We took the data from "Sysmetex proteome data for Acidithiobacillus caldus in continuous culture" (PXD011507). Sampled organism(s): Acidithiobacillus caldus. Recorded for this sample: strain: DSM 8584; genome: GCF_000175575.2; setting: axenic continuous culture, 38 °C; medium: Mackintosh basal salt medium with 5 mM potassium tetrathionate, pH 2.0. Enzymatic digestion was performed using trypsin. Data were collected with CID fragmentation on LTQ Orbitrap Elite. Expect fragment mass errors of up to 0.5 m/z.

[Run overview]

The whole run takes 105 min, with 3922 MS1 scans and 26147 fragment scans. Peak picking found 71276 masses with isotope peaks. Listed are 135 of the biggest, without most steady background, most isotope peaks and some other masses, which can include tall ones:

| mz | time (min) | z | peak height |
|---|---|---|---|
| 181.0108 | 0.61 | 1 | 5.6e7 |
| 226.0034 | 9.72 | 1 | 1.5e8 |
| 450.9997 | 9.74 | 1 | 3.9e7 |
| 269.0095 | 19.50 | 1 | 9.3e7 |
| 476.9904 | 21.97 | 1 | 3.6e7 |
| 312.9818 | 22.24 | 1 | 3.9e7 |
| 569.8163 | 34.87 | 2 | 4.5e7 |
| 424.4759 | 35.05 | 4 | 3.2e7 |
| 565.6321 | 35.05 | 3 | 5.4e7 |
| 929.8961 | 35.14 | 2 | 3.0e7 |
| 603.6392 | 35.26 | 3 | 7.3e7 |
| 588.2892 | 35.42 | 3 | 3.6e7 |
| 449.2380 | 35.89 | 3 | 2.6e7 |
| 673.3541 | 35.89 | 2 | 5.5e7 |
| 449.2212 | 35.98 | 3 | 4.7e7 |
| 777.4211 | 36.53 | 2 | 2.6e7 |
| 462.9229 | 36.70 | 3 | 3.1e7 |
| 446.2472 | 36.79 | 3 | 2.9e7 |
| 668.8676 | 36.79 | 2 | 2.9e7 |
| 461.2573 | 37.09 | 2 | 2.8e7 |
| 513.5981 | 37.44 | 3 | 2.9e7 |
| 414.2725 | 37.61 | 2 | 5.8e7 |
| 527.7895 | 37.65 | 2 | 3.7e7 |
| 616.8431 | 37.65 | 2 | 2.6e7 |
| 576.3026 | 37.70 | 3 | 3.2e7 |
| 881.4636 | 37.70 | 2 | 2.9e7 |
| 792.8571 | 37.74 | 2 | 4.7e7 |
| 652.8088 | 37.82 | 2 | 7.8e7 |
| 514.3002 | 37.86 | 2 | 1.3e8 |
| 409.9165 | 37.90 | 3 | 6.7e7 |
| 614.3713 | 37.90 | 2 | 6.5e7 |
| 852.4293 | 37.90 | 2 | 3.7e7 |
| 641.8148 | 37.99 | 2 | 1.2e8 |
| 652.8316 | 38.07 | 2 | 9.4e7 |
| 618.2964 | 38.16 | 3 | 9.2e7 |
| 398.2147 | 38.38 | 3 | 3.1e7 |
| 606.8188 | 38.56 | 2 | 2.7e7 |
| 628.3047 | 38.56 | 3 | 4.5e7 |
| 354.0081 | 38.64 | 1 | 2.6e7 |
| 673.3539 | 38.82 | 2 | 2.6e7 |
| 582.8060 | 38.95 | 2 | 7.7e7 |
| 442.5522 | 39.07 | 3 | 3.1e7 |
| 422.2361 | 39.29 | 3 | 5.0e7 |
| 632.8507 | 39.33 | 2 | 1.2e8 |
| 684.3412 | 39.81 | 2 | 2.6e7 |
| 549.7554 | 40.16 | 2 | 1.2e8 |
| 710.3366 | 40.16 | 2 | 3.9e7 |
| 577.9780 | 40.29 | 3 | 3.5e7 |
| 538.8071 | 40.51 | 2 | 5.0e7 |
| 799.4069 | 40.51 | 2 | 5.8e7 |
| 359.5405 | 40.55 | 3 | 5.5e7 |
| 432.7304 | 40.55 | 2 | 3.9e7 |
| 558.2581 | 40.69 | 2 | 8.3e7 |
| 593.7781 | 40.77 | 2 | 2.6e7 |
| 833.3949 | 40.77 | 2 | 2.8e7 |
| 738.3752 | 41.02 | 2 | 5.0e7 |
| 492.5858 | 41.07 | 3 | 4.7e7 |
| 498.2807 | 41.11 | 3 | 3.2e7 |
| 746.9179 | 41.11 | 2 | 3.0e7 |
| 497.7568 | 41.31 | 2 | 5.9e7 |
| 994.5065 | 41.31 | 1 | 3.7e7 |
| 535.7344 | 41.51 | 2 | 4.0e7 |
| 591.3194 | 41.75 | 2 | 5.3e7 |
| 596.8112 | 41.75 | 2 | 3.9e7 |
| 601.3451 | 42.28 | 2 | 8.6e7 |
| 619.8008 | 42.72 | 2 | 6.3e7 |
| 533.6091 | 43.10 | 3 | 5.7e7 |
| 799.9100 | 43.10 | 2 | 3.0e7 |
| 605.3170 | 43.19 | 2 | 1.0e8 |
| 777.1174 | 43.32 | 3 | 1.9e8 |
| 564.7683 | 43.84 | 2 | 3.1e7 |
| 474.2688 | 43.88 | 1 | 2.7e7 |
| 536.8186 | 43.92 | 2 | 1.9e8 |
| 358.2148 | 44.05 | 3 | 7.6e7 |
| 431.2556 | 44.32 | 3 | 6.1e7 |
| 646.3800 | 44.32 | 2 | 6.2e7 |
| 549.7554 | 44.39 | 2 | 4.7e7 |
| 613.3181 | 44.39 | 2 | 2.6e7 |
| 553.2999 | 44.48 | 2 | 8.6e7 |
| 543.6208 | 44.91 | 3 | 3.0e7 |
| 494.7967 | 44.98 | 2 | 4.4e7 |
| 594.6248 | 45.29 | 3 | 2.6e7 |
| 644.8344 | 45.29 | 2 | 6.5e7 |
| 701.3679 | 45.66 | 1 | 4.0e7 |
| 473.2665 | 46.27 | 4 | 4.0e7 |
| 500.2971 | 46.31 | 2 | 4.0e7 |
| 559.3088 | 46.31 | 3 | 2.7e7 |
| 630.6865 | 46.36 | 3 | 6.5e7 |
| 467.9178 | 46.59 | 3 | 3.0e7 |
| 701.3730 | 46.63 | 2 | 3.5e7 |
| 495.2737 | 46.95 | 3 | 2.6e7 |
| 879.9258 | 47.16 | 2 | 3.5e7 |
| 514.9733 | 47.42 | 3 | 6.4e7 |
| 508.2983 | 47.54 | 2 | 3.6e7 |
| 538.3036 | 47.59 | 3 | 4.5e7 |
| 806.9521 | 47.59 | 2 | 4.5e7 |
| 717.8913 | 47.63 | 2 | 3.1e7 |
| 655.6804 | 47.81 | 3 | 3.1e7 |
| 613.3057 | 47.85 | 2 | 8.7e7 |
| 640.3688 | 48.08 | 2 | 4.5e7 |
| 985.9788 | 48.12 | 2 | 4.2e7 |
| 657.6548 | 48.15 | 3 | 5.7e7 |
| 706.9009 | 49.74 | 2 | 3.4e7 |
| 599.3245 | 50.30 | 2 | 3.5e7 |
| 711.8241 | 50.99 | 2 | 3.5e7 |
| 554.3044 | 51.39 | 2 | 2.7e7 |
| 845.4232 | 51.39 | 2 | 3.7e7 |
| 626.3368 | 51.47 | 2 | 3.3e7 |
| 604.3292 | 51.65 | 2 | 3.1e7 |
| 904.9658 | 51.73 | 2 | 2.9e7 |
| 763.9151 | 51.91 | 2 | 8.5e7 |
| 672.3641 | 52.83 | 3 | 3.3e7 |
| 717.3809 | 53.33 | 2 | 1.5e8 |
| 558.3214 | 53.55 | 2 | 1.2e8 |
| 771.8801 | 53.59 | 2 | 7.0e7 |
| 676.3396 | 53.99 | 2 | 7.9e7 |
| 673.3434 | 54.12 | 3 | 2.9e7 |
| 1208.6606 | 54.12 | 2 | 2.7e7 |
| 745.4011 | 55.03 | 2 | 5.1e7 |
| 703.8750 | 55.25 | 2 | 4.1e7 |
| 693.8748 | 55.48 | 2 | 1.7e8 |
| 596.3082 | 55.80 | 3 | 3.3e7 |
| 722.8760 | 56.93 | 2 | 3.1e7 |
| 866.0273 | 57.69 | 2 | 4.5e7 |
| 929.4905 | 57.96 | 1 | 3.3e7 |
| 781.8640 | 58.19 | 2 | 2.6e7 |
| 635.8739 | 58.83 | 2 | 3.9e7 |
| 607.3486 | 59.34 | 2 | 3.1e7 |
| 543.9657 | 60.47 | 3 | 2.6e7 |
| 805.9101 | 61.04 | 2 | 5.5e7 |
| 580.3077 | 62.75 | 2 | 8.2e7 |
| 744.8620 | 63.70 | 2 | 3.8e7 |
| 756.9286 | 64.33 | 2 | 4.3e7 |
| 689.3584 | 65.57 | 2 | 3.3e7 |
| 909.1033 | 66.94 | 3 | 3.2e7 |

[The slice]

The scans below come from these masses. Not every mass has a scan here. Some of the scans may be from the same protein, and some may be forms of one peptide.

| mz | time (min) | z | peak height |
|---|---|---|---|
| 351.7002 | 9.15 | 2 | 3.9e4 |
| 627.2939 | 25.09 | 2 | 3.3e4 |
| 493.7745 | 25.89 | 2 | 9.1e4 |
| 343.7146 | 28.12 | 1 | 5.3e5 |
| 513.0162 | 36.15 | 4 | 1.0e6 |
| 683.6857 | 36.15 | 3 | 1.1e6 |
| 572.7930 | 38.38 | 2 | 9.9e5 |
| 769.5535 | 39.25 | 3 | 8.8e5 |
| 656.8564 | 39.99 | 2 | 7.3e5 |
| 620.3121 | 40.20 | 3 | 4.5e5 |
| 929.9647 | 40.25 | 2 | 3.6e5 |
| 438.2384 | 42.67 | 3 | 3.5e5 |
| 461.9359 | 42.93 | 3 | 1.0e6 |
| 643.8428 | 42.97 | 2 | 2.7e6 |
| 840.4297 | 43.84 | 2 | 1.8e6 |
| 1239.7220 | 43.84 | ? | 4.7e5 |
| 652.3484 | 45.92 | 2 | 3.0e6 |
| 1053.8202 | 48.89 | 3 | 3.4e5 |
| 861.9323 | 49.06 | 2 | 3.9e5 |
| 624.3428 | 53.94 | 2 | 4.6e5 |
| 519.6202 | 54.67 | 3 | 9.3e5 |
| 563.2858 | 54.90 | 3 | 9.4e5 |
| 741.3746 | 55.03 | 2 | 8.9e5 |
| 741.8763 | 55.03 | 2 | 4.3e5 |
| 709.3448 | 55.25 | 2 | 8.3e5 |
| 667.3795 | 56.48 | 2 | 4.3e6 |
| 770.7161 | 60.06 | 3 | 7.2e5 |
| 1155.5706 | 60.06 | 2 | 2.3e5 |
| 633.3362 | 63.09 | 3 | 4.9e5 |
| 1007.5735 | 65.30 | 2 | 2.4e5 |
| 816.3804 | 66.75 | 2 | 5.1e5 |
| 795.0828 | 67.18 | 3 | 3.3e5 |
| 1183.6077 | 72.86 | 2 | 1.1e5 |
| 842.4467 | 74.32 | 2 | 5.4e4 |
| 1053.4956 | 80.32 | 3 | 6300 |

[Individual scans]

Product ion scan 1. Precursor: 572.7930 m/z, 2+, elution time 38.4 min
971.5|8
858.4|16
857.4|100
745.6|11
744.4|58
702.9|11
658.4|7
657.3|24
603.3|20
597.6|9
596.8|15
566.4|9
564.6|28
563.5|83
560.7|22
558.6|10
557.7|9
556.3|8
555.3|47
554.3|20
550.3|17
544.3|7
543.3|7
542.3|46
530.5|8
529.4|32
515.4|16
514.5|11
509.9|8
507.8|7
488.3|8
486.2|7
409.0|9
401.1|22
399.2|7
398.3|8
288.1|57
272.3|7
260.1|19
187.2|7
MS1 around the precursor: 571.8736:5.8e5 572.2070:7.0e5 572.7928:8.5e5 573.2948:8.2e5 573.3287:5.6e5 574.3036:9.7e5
Proposed peptides:
1) TWLSDPQAAR: 90%
Source protein: 3-deoxy-D-manno-octulosonic acid transferase (BAE27_07930, A0A1E7YZR7)
Marked peaks:
542.3,y5
657.3,y6
744.4,y7
857.4,y8
288.1,b2
401.1,b3
488.3,b4
603.3,b5
260.1,a2
563.5,precursor-H2O++
543.3,y5 iso1
658.4,y6 iso1
745.6,y7 iso1
858.4,y8 iso1

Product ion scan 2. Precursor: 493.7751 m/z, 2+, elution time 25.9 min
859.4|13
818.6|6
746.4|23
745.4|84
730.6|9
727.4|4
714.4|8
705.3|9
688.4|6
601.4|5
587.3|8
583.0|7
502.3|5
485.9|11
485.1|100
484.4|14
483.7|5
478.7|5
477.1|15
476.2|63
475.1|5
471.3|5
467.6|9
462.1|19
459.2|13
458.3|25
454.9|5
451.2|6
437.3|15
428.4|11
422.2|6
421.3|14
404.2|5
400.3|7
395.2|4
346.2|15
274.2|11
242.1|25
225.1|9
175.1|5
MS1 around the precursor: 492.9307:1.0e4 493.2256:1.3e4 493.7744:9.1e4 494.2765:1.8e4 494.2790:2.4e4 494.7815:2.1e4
Proposed peptides:
1) LQGTQLGNR: 99%
Source protein: Formamidopyrimidine-DNA glycosylase (BAE27_04050, A0A1E7YPD1)
Marked peaks:
175.1,y1
346.2,y3
587.3,y5
688.4,y6
745.4,y7
437.3,y8++
242.1,b2
400.3,b4
727.4,y7-H2O
428.4,y8-H2O++
225.1,b2-NH3
485.1,precursor-H2O++
746.4,y7 iso1

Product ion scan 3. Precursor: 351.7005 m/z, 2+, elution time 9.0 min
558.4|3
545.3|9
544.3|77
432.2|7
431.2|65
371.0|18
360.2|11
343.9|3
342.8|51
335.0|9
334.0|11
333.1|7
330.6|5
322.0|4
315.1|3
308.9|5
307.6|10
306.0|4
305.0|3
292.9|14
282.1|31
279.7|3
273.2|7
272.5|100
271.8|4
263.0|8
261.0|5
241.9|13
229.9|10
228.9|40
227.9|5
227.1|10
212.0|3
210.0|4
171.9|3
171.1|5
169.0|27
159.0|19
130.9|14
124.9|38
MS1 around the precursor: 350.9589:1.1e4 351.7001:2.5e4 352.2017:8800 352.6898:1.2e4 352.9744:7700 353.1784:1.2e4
Proposed peptides: unidentified

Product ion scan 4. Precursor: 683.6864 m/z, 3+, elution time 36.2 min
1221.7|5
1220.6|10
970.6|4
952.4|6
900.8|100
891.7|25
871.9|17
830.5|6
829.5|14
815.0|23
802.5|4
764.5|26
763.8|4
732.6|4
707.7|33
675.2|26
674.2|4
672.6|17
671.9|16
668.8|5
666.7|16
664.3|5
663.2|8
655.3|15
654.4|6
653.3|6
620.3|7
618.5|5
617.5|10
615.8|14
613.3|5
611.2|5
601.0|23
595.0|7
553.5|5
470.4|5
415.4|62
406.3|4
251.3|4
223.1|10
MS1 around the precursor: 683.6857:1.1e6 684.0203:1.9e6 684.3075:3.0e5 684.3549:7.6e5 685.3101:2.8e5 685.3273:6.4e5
Proposed peptides:
1) SYGNTIALREDPDSVRQK: 99%
Source protein: tryptophan--tRNA ligase (BAE27_14225, A0A1E7YJD0)
Marked peaks:
617.5,y5
732.6,y6
829.5,y7
415.4,y7++
615.8,y10++
671.9,y11++
707.7,y12++
871.9,y15++
251.3,b2
553.5,b10++
1220.6,b11
611.2,b11++
952.4,b17++
663.2,y11-H2O++
802.5,b8-H2O
223.1,a2
830.5,y7 iso1
1221.7,b11 iso1

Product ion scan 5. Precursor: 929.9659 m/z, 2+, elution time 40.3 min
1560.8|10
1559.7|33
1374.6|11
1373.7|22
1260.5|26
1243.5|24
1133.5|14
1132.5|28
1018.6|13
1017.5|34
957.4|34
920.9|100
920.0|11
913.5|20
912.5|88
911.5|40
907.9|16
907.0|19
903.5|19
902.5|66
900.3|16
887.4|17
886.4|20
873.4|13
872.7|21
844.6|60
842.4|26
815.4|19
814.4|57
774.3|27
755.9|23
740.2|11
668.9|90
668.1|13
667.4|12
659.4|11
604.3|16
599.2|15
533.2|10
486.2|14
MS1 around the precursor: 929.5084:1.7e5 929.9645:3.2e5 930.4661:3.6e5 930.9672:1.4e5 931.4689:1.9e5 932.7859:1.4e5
Proposed peptides:
1) NGKGEIQDDGAGLASDALK: 99%
Source protein: Formamidopyrimidine-DNA glycosylase (BAE27_04050, A0A1E7YPD1)
Marked peaks:
533.2,y5
604.3,y6
774.3,y8
902.5,y10
1017.5,y11
1132.5,y12
1260.5,y13
1373.7,y14
1559.7,y16
844.6,y17++
873.4,y18++
486.2,b5
599.2,b6
842.4,b8
957.4,b9
1243.5,y13-NH3
814.4,a8
920.9,precursor-H2O++
903.5,y10 iso1
1018.6,y11 iso1
1133.5,y12 iso1
1374.6,y14 iso1
1560.8,y16 iso1

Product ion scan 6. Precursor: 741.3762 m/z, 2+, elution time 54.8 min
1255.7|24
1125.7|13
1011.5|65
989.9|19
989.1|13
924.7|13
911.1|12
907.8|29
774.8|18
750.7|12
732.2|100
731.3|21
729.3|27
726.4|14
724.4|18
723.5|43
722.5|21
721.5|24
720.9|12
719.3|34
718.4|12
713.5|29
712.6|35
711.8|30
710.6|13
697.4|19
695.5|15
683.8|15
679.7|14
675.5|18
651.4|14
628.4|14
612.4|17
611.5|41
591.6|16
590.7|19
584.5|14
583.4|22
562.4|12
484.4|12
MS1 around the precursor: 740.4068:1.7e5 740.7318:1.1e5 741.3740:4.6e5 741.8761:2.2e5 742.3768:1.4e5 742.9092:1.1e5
Proposed peptides:
1) LLDESSDVDFLTK: 90%
Source protein: Formamidopyrimidine-DNA glycosylase (BAE27_04050, A0A1E7YPD1)
Marked peaks:
924.7,y8
1011.5,y9
1255.7,y11
628.4,y11++
732.2,precursor-H2O++

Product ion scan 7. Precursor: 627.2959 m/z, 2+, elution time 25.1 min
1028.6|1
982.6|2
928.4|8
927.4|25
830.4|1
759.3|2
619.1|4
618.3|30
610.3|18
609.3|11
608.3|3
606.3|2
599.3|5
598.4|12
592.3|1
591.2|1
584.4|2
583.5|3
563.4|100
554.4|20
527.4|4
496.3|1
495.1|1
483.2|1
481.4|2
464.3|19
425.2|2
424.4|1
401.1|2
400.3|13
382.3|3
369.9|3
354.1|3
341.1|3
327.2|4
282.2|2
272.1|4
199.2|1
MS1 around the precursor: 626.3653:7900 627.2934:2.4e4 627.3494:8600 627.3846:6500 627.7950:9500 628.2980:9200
Proposed peptides:
1) GAPTPAEGGDEPR: 99%
Source protein: Formamidopyrimidine-DNA glycosylase (BAE27_04050, A0A1E7YPD1)
Marked peaks:
272.1,y2
927.4,y9
464.3,y9++
563.4,y11++
327.2,b4
554.4,y11-H2O++
618.3,precursor-H2O++
928.4,y9 iso1

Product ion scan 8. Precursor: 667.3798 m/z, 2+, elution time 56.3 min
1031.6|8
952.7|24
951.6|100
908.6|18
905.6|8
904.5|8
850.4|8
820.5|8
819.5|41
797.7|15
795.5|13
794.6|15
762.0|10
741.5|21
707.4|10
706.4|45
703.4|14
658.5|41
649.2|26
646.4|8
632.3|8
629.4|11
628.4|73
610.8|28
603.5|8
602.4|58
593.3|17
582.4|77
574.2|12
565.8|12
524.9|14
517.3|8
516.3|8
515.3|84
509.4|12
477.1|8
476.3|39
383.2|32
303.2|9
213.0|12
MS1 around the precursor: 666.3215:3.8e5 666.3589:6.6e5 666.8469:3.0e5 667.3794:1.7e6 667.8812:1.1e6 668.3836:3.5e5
Proposed peptides:
1) LGPDPLLLPDGAR: 99%
Source protein: Formamidopyrimidine-DNA glycosylase (BAE27_04050, A0A1E7YPD1)
Marked peaks:
303.2,y3
515.3,y5
628.4,y6
741.5,y7
951.6,y9
476.3,y9++
582.4,y11++
610.8,y12++
383.2,b4
593.3,b6
706.4,b7
819.5,b8
1031.6,b10
524.9,y10-H2O++
658.5,precursor-H2O++
516.3,y5 iso1
629.4,y6 iso1
707.4,b7 iso1
820.5,b8 iso1
952.7,y9 iso1

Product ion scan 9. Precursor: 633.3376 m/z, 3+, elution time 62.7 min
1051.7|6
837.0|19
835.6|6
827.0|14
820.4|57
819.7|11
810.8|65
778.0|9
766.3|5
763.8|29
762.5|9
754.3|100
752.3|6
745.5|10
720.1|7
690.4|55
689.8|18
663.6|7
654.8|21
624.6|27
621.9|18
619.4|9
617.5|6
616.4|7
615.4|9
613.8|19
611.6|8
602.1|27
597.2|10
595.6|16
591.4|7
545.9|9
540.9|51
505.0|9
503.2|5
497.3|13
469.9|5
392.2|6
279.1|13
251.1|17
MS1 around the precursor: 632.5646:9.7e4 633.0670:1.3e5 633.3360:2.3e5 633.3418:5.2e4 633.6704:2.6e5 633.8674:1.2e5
Proposed peptides:
1) DYIQADLAQLREHLGR: 95%
Source protein: Host attachment protein (BAE30_11030, A0A1E7YTP6)
Marked peaks:
505.0,y8++
597.2,y10++
654.8,y11++
689.8,y12++
754.3,y13++
810.8,y14++
279.1,b2
392.2,b3
591.4,b5
251.1,a2

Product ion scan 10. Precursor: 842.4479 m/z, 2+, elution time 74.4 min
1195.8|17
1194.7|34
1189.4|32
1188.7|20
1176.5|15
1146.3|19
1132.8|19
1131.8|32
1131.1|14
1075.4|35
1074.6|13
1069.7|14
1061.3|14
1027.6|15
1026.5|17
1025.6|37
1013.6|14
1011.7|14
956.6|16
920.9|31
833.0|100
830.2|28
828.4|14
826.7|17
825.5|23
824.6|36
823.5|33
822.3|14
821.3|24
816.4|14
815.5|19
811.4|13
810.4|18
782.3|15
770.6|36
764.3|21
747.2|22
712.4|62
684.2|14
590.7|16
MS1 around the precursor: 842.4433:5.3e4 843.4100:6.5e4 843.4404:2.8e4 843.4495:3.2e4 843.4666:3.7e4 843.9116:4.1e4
Proposed peptides:
1) FIPAWLSTLTYTDR: 30%
2) something unlisted: 70%
Source protein: Family 2 glycosyl transferase (BAE27_01230, A0A1E7YQT0), if the peptide is right
Marked peaks:
956.6,y8
1069.7,y9
712.4,y12++
815.5,b7
1011.7,b9-H2O
833.0,precursor-H2O++

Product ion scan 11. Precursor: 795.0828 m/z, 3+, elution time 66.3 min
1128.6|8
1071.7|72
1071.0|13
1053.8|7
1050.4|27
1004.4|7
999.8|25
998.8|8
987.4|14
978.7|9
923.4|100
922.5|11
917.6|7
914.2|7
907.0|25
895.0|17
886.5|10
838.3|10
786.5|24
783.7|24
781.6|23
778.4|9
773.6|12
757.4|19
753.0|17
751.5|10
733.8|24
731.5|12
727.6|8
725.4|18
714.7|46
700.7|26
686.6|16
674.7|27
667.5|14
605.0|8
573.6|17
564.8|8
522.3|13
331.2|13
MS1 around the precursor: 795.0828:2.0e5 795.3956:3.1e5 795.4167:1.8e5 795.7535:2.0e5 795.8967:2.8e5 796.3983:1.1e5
Proposed peptides:
1) QNPAQGPLEDRENALLDYVLK: 90%
Source protein: Carboxymuconolactone decarboxylase-like domain-containing protein (BAE27_12105, A0A1E7YKF4)
Marked peaks:
522.3,y4
667.5,y11++
923.4,y16++
987.4,y17++
1071.0,y19++
714.7,y19+++
1050.4,b10
914.2,y16-H2O++
778.4,a8

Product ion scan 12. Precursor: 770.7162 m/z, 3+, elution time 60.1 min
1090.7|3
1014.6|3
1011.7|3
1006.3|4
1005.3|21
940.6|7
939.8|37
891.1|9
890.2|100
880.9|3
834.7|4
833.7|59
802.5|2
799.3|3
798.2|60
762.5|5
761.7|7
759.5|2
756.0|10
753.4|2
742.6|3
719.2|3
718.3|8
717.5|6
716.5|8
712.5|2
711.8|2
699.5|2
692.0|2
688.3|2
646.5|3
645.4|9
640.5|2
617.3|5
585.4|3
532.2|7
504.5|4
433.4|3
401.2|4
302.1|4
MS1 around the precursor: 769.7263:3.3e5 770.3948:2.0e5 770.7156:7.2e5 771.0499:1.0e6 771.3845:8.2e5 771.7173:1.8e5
Proposed peptides:
1) MGLMVLAPDQEERYEPIYR: 90%
Source protein: 3-deoxy-D-manno-octulosonic acid transferase (BAE27_07930, A0A1E7YZR7)
Marked peaks:
692.0,y10++
798.2,y12++
833.7,y13++
890.2,y14++
939.8,y15++
1005.3,y16++
302.1,b3
532.2,b5
645.4,b6
716.5,b7
646.5,b6 iso1

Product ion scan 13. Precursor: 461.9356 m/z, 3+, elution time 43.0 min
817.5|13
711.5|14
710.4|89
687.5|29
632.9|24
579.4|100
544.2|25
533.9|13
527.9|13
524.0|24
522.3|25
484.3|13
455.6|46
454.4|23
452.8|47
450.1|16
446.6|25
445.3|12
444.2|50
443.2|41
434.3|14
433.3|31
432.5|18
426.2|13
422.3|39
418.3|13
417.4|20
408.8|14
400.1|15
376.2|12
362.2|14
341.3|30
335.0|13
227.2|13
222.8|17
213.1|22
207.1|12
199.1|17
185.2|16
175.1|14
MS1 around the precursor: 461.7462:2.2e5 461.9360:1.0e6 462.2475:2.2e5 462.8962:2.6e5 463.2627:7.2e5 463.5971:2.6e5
Proposed peptides: no reliable match

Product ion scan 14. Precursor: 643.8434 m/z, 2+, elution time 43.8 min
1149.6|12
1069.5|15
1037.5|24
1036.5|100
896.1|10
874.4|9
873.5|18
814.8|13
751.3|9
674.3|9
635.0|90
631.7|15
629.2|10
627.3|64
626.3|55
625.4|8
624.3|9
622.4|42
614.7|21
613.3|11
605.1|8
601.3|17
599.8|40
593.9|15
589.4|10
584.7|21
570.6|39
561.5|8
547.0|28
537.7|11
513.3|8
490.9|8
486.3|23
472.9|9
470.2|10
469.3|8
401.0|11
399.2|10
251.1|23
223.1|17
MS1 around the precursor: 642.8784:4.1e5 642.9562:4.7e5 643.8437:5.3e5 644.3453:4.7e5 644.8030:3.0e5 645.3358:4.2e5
Proposed peptides:
1) HIYAQIIDDAK: 99%
Source protein: Large ribosomal subunit protein uL18 (rplR, A0A1E7YQY6)
Marked peaks:
674.3,y6
873.5,y8
1036.5,y9
1149.6,y10
251.1,b2
613.3,b5
1069.5,b9
223.1,a2
635.0,precursor-H2O++
874.4,y8 iso1
1037.5,y9 iso1

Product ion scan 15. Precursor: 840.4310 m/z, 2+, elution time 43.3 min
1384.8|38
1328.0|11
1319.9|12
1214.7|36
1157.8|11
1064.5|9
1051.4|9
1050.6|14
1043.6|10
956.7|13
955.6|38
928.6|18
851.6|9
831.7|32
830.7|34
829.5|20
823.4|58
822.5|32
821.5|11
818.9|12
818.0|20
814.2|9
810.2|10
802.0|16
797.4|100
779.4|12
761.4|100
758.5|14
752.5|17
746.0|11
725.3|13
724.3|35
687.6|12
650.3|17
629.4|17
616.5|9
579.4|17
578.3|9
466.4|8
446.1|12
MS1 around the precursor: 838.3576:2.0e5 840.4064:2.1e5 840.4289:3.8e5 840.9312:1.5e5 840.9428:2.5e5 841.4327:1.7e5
Proposed peptides:
1) SAHGLGNDVAAAAAIGER: 99%
Source protein: Large ribosomal subunit protein uL18 (rplR, A0A1E7YQY6)
Marked peaks:
616.5,y6
758.5,y8
829.5,y9
928.6,y10
1043.6,y11
1157.8,y12
579.4,y12++
1214.7,y13
1384.8,y15
761.4,y16++
466.4,b5
752.5,b8
851.6,b9
1064.5,b12
724.3,a8

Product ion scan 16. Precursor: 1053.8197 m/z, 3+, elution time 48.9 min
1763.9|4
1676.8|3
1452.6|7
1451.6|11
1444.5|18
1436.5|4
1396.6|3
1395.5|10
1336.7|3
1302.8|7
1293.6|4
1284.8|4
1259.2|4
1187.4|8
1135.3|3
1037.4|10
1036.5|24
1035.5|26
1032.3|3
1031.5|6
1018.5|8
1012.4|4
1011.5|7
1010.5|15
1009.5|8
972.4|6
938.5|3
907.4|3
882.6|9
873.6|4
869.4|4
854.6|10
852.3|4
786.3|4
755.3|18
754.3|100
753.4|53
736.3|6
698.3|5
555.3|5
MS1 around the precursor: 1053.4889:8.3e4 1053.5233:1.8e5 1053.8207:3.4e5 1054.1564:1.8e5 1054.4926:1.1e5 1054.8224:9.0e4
Proposed peptides:
1) IVTEAHPDPTQFDPQSPYYDAGSSPADPR isolated at M+1: 90%
Source protein: EVE domain-containing protein (BAE27_03735, A0A1E7YPN3)
Marked peaks:
555.3,y5
786.3,y8
972.4,y10
1135.3,y11
1395.5,y13
698.3,y13++
854.6,y16++
1336.7,b12
1451.6,b13
1676.8,b15
1763.9,b16
1259.2,b23++
1302.8,b24++
1444.5,b27++
873.6,b16-H2O++
1293.6,b24-H2O++
882.6,b16++ or y24+++
1396.6,y13 iso1
1452.6,b13 iso1

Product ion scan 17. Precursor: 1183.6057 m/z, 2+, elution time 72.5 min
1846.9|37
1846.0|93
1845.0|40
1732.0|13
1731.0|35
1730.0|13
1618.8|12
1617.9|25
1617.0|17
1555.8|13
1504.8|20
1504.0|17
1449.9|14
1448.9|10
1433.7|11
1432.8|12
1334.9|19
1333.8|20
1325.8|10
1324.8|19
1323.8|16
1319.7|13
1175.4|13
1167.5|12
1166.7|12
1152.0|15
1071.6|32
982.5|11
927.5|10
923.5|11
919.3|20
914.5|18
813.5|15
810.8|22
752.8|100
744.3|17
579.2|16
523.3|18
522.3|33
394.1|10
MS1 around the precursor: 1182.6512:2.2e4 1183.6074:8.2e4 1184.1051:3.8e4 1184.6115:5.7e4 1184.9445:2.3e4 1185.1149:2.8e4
Proposed peptides:
1) (pyro)-QNPAQGPLEDRENALLDYVLK: 99%
Source protein: Carboxymuconolactone decarboxylase-like domain-containing protein (BAE27_12105, A0A1E7YKF4)
Marked peaks:
1333.8,y11
1448.9,y12
394.1,b4
579.2,b6
1432.8,b13
1504.0,b14
752.8,b14++
1617.0,b15
1730.0,b16
522.3,b5 or y4
1845.0,y16 or b17
1334.9,y11 iso1
1433.7,b13 iso1
1504.8,b14 iso1

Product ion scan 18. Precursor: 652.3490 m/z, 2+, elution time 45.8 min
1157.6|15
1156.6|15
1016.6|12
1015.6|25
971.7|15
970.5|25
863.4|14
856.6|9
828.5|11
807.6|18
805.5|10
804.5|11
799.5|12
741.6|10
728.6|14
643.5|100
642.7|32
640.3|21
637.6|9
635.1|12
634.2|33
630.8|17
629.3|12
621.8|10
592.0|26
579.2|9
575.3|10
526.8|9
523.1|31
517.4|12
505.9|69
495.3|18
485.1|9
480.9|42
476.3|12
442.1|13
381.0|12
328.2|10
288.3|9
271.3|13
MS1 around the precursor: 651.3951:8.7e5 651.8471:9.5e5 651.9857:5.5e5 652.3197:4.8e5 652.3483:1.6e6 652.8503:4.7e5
Proposed peptides:
1) MRPIMVAGNWK isolated at M+1: 90%
Marked peaks:
575.3,y5
1015.6,y9
629.3,b5
799.5,b7
856.6,b8
970.5,b9
1156.6,b10
271.3,b2-NH3
828.5,a8
288.3,b2 or y5++
642.7,precursor-H2O++
971.7,b9 iso1
1016.6,y9 iso1

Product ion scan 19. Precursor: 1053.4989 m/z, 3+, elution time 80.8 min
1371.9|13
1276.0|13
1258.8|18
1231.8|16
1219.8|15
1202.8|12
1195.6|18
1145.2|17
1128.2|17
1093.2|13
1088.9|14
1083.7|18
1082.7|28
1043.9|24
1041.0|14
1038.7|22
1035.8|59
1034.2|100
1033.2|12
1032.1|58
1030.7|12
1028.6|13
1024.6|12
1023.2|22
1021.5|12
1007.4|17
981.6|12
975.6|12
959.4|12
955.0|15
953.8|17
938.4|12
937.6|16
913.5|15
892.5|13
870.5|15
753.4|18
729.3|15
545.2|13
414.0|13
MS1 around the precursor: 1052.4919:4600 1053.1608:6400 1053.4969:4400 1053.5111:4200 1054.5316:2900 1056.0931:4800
Proposed peptides: no peptide assigned

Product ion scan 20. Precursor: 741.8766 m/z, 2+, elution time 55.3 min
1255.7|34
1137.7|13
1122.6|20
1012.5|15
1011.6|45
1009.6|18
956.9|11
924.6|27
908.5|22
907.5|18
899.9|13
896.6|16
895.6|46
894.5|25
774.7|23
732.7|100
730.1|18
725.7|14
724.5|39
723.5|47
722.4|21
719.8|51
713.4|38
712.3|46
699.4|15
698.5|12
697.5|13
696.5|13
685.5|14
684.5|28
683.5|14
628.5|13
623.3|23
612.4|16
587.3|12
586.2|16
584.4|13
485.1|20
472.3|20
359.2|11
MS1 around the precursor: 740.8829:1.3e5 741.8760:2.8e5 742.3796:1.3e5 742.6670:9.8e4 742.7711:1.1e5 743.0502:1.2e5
Proposed peptides:
1) LLDESSDVDFLTK isolated at M+1: 99%
Source protein: Formamidopyrimidine-DNA glycosylase (BAE27_04050, A0A1E7YPD1)
Marked peaks:
623.3,y5
722.4,y6
924.6,y8
1011.6,y9
1255.7,y11
628.5,y11++
907.5,y8-NH3
1122.6,y10-H2O
732.7,precursor-H2O++
1012.5,y9 iso1

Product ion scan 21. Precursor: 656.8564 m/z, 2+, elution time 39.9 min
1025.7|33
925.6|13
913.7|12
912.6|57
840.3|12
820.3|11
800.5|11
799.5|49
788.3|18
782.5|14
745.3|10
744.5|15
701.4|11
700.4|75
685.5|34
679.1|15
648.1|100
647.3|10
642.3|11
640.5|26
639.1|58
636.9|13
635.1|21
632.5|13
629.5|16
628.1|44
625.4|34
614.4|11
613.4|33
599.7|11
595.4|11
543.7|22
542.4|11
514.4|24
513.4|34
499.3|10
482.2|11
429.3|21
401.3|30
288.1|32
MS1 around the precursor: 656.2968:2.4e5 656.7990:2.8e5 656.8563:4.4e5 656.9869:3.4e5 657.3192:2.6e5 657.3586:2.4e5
Proposed peptides:
1) TWILVSNGSHAK: 99%
Source protein: Host attachment protein (BAE30_11030, A0A1E7YTP6)
Marked peaks:
499.3,y5
700.4,y7
799.5,y8
912.6,y9
1025.7,y10
513.4,y10++
288.1,b2
401.3,b3
514.4,b4
482.2,y5-NH3
595.4,b5-H2O
613.4,y6 or b5
648.1,precursor-H2O++
701.4,y7 iso1
800.5,y8 iso1
913.7,y9 iso1

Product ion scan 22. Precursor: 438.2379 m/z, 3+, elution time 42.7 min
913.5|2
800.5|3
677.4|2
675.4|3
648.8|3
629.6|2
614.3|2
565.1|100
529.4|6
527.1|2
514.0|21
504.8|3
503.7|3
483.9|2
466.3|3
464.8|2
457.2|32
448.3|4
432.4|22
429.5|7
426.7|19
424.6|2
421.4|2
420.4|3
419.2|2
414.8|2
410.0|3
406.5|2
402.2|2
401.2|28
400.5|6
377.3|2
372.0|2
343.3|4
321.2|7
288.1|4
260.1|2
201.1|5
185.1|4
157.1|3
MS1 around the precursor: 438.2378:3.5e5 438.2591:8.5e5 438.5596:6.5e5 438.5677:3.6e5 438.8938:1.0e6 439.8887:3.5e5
Proposed peptides:
1) TWILVSNGSHAK: 65%
2) something unlisted: 35%
Source protein: Host attachment protein (BAE30_11030, A0A1E7YTP6), if the peptide is right
Marked peaks:
400.5,y8++
457.2,y9++
288.1,b2
401.2,b3
260.1,a2
432.4,precursor-H2O+++
402.2,b3 iso1

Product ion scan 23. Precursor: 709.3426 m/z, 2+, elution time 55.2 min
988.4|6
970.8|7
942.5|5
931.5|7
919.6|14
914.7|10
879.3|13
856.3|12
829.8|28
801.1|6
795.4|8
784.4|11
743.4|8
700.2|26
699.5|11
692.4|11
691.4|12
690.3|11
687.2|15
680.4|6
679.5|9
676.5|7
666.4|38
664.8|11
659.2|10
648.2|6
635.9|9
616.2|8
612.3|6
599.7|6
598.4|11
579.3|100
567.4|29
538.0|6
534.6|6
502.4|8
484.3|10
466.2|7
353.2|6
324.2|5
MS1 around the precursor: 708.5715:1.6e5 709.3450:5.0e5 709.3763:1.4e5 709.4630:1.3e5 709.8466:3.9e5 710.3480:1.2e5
Proposed peptides:
1) EMPEFADNPLVR: 90%
Source protein: EVE domain-containing protein (BAE27_03735, A0A1E7YPN3)
Marked peaks:
484.3,y4
598.4,y5
784.4,y7
931.5,y8
579.3,y10++
616.2,b5-H2O
687.2,b6-H2O
700.2,precursor-H2O++

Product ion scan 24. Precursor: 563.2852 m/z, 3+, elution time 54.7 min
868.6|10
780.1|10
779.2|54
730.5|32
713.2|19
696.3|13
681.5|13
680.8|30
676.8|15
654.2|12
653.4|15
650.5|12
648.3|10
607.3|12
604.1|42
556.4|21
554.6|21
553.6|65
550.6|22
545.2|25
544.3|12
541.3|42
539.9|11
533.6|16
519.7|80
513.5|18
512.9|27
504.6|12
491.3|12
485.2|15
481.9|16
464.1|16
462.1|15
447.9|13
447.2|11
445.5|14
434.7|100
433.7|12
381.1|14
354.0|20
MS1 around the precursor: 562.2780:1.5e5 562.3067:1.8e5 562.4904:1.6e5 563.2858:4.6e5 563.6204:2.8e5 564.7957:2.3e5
Proposed peptides: unassigned

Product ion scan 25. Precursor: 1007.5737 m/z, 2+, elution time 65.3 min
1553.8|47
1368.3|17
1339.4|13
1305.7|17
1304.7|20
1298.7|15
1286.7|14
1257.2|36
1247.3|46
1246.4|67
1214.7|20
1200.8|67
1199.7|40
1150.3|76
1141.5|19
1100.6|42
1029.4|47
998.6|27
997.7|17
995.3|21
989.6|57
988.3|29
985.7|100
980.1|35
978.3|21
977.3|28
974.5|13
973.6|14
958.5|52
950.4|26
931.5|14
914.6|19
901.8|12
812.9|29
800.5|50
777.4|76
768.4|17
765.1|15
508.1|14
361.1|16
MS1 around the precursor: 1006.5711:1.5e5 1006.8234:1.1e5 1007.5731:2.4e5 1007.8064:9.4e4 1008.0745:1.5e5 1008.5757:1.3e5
Proposed peptides:
1) YLIAPGTVVAAGTPIASISGR: 90%
Source protein: Efflux transporter periplasmic adaptor subunit (BAE27_03620, A0A1E7Z307)
Marked peaks:
800.5,y8
958.5,y10
1029.4,y11
1100.6,y12
1199.7,y13
1298.7,y14
1553.8,y17
777.4,y17++
812.9,y18++
914.6,b9
985.7,b10
1214.7,b13
768.4,y17-H2O++
998.6,precursor-H2O++

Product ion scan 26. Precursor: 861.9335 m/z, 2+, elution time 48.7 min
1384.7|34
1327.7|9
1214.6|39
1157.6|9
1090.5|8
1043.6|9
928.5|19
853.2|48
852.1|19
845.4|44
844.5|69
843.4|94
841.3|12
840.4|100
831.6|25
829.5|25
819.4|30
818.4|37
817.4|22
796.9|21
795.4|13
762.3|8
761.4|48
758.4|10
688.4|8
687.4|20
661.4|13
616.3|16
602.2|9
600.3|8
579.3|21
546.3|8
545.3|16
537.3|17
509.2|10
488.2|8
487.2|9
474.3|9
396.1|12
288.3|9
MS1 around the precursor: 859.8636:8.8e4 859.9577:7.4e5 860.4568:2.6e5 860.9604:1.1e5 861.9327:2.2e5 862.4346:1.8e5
Compared with scan 15, this peptide measures about 43.00 Da heavier. The peaks in common include scan 15's y9, y10, y11, y12, y12++, y13, y15 and y16++. Moved by the same mass: that scan's b5 to 509.2, b8 to 795.4.
Proposed peptides:
1) (carb)-SAHGLGNDVAAAAAIGER: 85%
2) something unlisted: 15%
Source protein: Large ribosomal subunit protein uL18 (rplR, A0A1E7YQY6)
Marked peaks:
474.3,y4
545.3,y5
616.3,y6
687.4,y7
758.4,y8
829.5,y9
928.5,y10
1043.6,y11
1157.6,y12
579.3,y12++
1214.6,y13
1327.7,y14
1384.7,y15
761.4,y16++
796.9,y17++
396.1,b4
509.2,b5
795.4,b8
1090.5,b12-NH3
853.2,precursor-H2O++
688.4,y7 iso1

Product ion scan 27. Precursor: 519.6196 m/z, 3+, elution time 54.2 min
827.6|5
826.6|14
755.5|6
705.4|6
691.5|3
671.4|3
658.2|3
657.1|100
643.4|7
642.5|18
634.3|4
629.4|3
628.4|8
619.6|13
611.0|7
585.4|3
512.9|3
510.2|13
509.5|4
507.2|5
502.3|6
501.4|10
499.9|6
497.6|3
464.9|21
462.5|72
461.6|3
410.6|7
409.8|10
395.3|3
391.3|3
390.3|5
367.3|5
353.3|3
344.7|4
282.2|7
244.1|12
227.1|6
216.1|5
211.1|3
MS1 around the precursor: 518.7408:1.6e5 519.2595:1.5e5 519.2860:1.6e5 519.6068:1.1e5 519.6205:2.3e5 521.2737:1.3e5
Proposed peptides: none found

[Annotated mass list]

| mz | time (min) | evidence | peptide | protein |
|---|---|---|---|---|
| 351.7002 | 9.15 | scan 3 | no label | - |
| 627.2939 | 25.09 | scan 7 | GAPTPAEGGDEPR | Formamidopyrimidine-DNA glycosylase (A0A1E7YPD1) |
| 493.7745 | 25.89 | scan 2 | LQGTQLGNR | Formamidopyrimidine-DNA glycosylase (A0A1E7YPD1) |
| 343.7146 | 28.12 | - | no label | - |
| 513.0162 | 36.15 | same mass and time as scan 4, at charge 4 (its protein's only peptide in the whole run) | SYGNTIALREDPDSVRQK | tryptophan--tRNA ligase (A0A1E7YJD0) (rests on one peptide) |
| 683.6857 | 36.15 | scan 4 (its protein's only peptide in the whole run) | SYGNTIALREDPDSVRQK | tryptophan--tRNA ligase (A0A1E7YJD0) (rests on one peptide) |
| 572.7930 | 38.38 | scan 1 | TWLSDPQAAR | 3-deoxy-D-manno-octulosonic acid transferase (A0A1E7YZR7) |
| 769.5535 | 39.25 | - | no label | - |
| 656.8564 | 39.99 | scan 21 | TWILVSNGSHAK | Host attachment protein (A0A1E7YTP6) |
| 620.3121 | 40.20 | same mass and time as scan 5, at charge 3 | NGKGEIQDDGAGLASDALK | Formamidopyrimidine-DNA glycosylase (A0A1E7YPD1) |
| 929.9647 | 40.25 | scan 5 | NGKGEIQDDGAGLASDALK | Formamidopyrimidine-DNA glycosylase (A0A1E7YPD1) |
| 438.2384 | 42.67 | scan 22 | TWILVSNGSHAK (uncertain) | Host attachment protein (A0A1E7YTP6), if the peptide is right |
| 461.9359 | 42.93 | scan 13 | no label | - |
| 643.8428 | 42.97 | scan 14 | HIYAQIIDDAK | rplR |
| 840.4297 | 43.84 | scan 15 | SAHGLGNDVAAAAAIGER | rplR |
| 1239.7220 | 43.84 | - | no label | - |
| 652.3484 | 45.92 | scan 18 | MRPIMVAGNWK isolated at M+1 | - |
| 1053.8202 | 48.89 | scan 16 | IVTEAHPDPTQFDPQSPYYDAGSSPADPR isolated at M+1 | EVE domain-containing protein (A0A1E7YPN3) |
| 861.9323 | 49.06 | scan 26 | (carb)-SAHGLGNDVAAAAAIGER | rplR |
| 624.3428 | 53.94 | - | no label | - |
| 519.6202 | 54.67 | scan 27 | no label | - |
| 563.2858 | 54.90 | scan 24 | no label | - |
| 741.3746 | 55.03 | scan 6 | LLDESSDVDFLTK | Formamidopyrimidine-DNA glycosylase (A0A1E7YPD1) |
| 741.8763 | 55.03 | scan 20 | LLDESSDVDFLTK isolated at M+1 | Formamidopyrimidine-DNA glycosylase (A0A1E7YPD1) |
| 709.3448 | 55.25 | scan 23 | EMPEFADNPLVR | EVE domain-containing protein (A0A1E7YPN3) |
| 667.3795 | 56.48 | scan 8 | LGPDPLLLPDGAR | Formamidopyrimidine-DNA glycosylase (A0A1E7YPD1) |
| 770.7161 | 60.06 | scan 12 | MGLMVLAPDQEERYEPIYR | 3-deoxy-D-manno-octulosonic acid transferase (A0A1E7YZR7) |
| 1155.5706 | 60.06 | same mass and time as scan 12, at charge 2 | MGLMVLAPDQEERYEPIYR | 3-deoxy-D-manno-octulosonic acid transferase (A0A1E7YZR7) |
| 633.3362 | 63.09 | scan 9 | DYIQADLAQLREHLGR | Host attachment protein (A0A1E7YTP6) |
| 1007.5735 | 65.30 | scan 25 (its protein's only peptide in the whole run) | YLIAPGTVVAAGTPIASISGR | Efflux transporter periplasmic adaptor subunit (A0A1E7Z307) (rests on one peptide) |
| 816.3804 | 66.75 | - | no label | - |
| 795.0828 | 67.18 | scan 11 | QNPAQGPLEDRENALLDYVLK | Carboxymuconolactone decarboxylase-like domain-containing protein (A0A1E7YKF4) |
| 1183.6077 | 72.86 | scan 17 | (pyro)-QNPAQGPLEDRENALLDYVLK | Carboxymuconolactone decarboxylase-like domain-containing protein (A0A1E7YKF4) |
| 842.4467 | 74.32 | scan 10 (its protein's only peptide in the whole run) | FIPAWLSTLTYTDR (only a guess) | Family 2 glycosyl transferase (A0A1E7YQT0), if the peptide is right (rests on one peptide) |
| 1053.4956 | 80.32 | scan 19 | no label | - |

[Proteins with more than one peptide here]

- Scans 1 and 12: 2 peptides of 3-deoxy-D-manno-octulosonic acid transferase (BAE27_07930, A0A1E7YZR7). These scans cover residues 43-61 and 164-173 of its 186 residues.
- Scans 2, 5, 6, 7, 8 and 20: 5 peptides of Formamidopyrimidine-DNA glycosylase (BAE27_04050, A0A1E7YPD1). These scans cover residues 30-48, 87-99, 114-122 and 125-150 of its 268 residues.
- Scans 9 and 21: 2 peptides of Host attachment protein (BAE30_11030, A0A1E7YTP6). These scans cover residues 4-15 and 129-144 of its 148 residues. Scan 22 may belong here too.
- Scans 14, 15 and 26: 2 peptides of Large ribosomal subunit protein uL18 (rplR, A0A1E7YQY6). These scans cover residues 35-45 and 61-78 of its 118 residues.
- Scans 16 and 23: 2 peptides of EVE domain-containing protein (BAE27_03735, A0A1E7YPN3). These scans cover residues 65-93 and 116-127 of its 152 residues.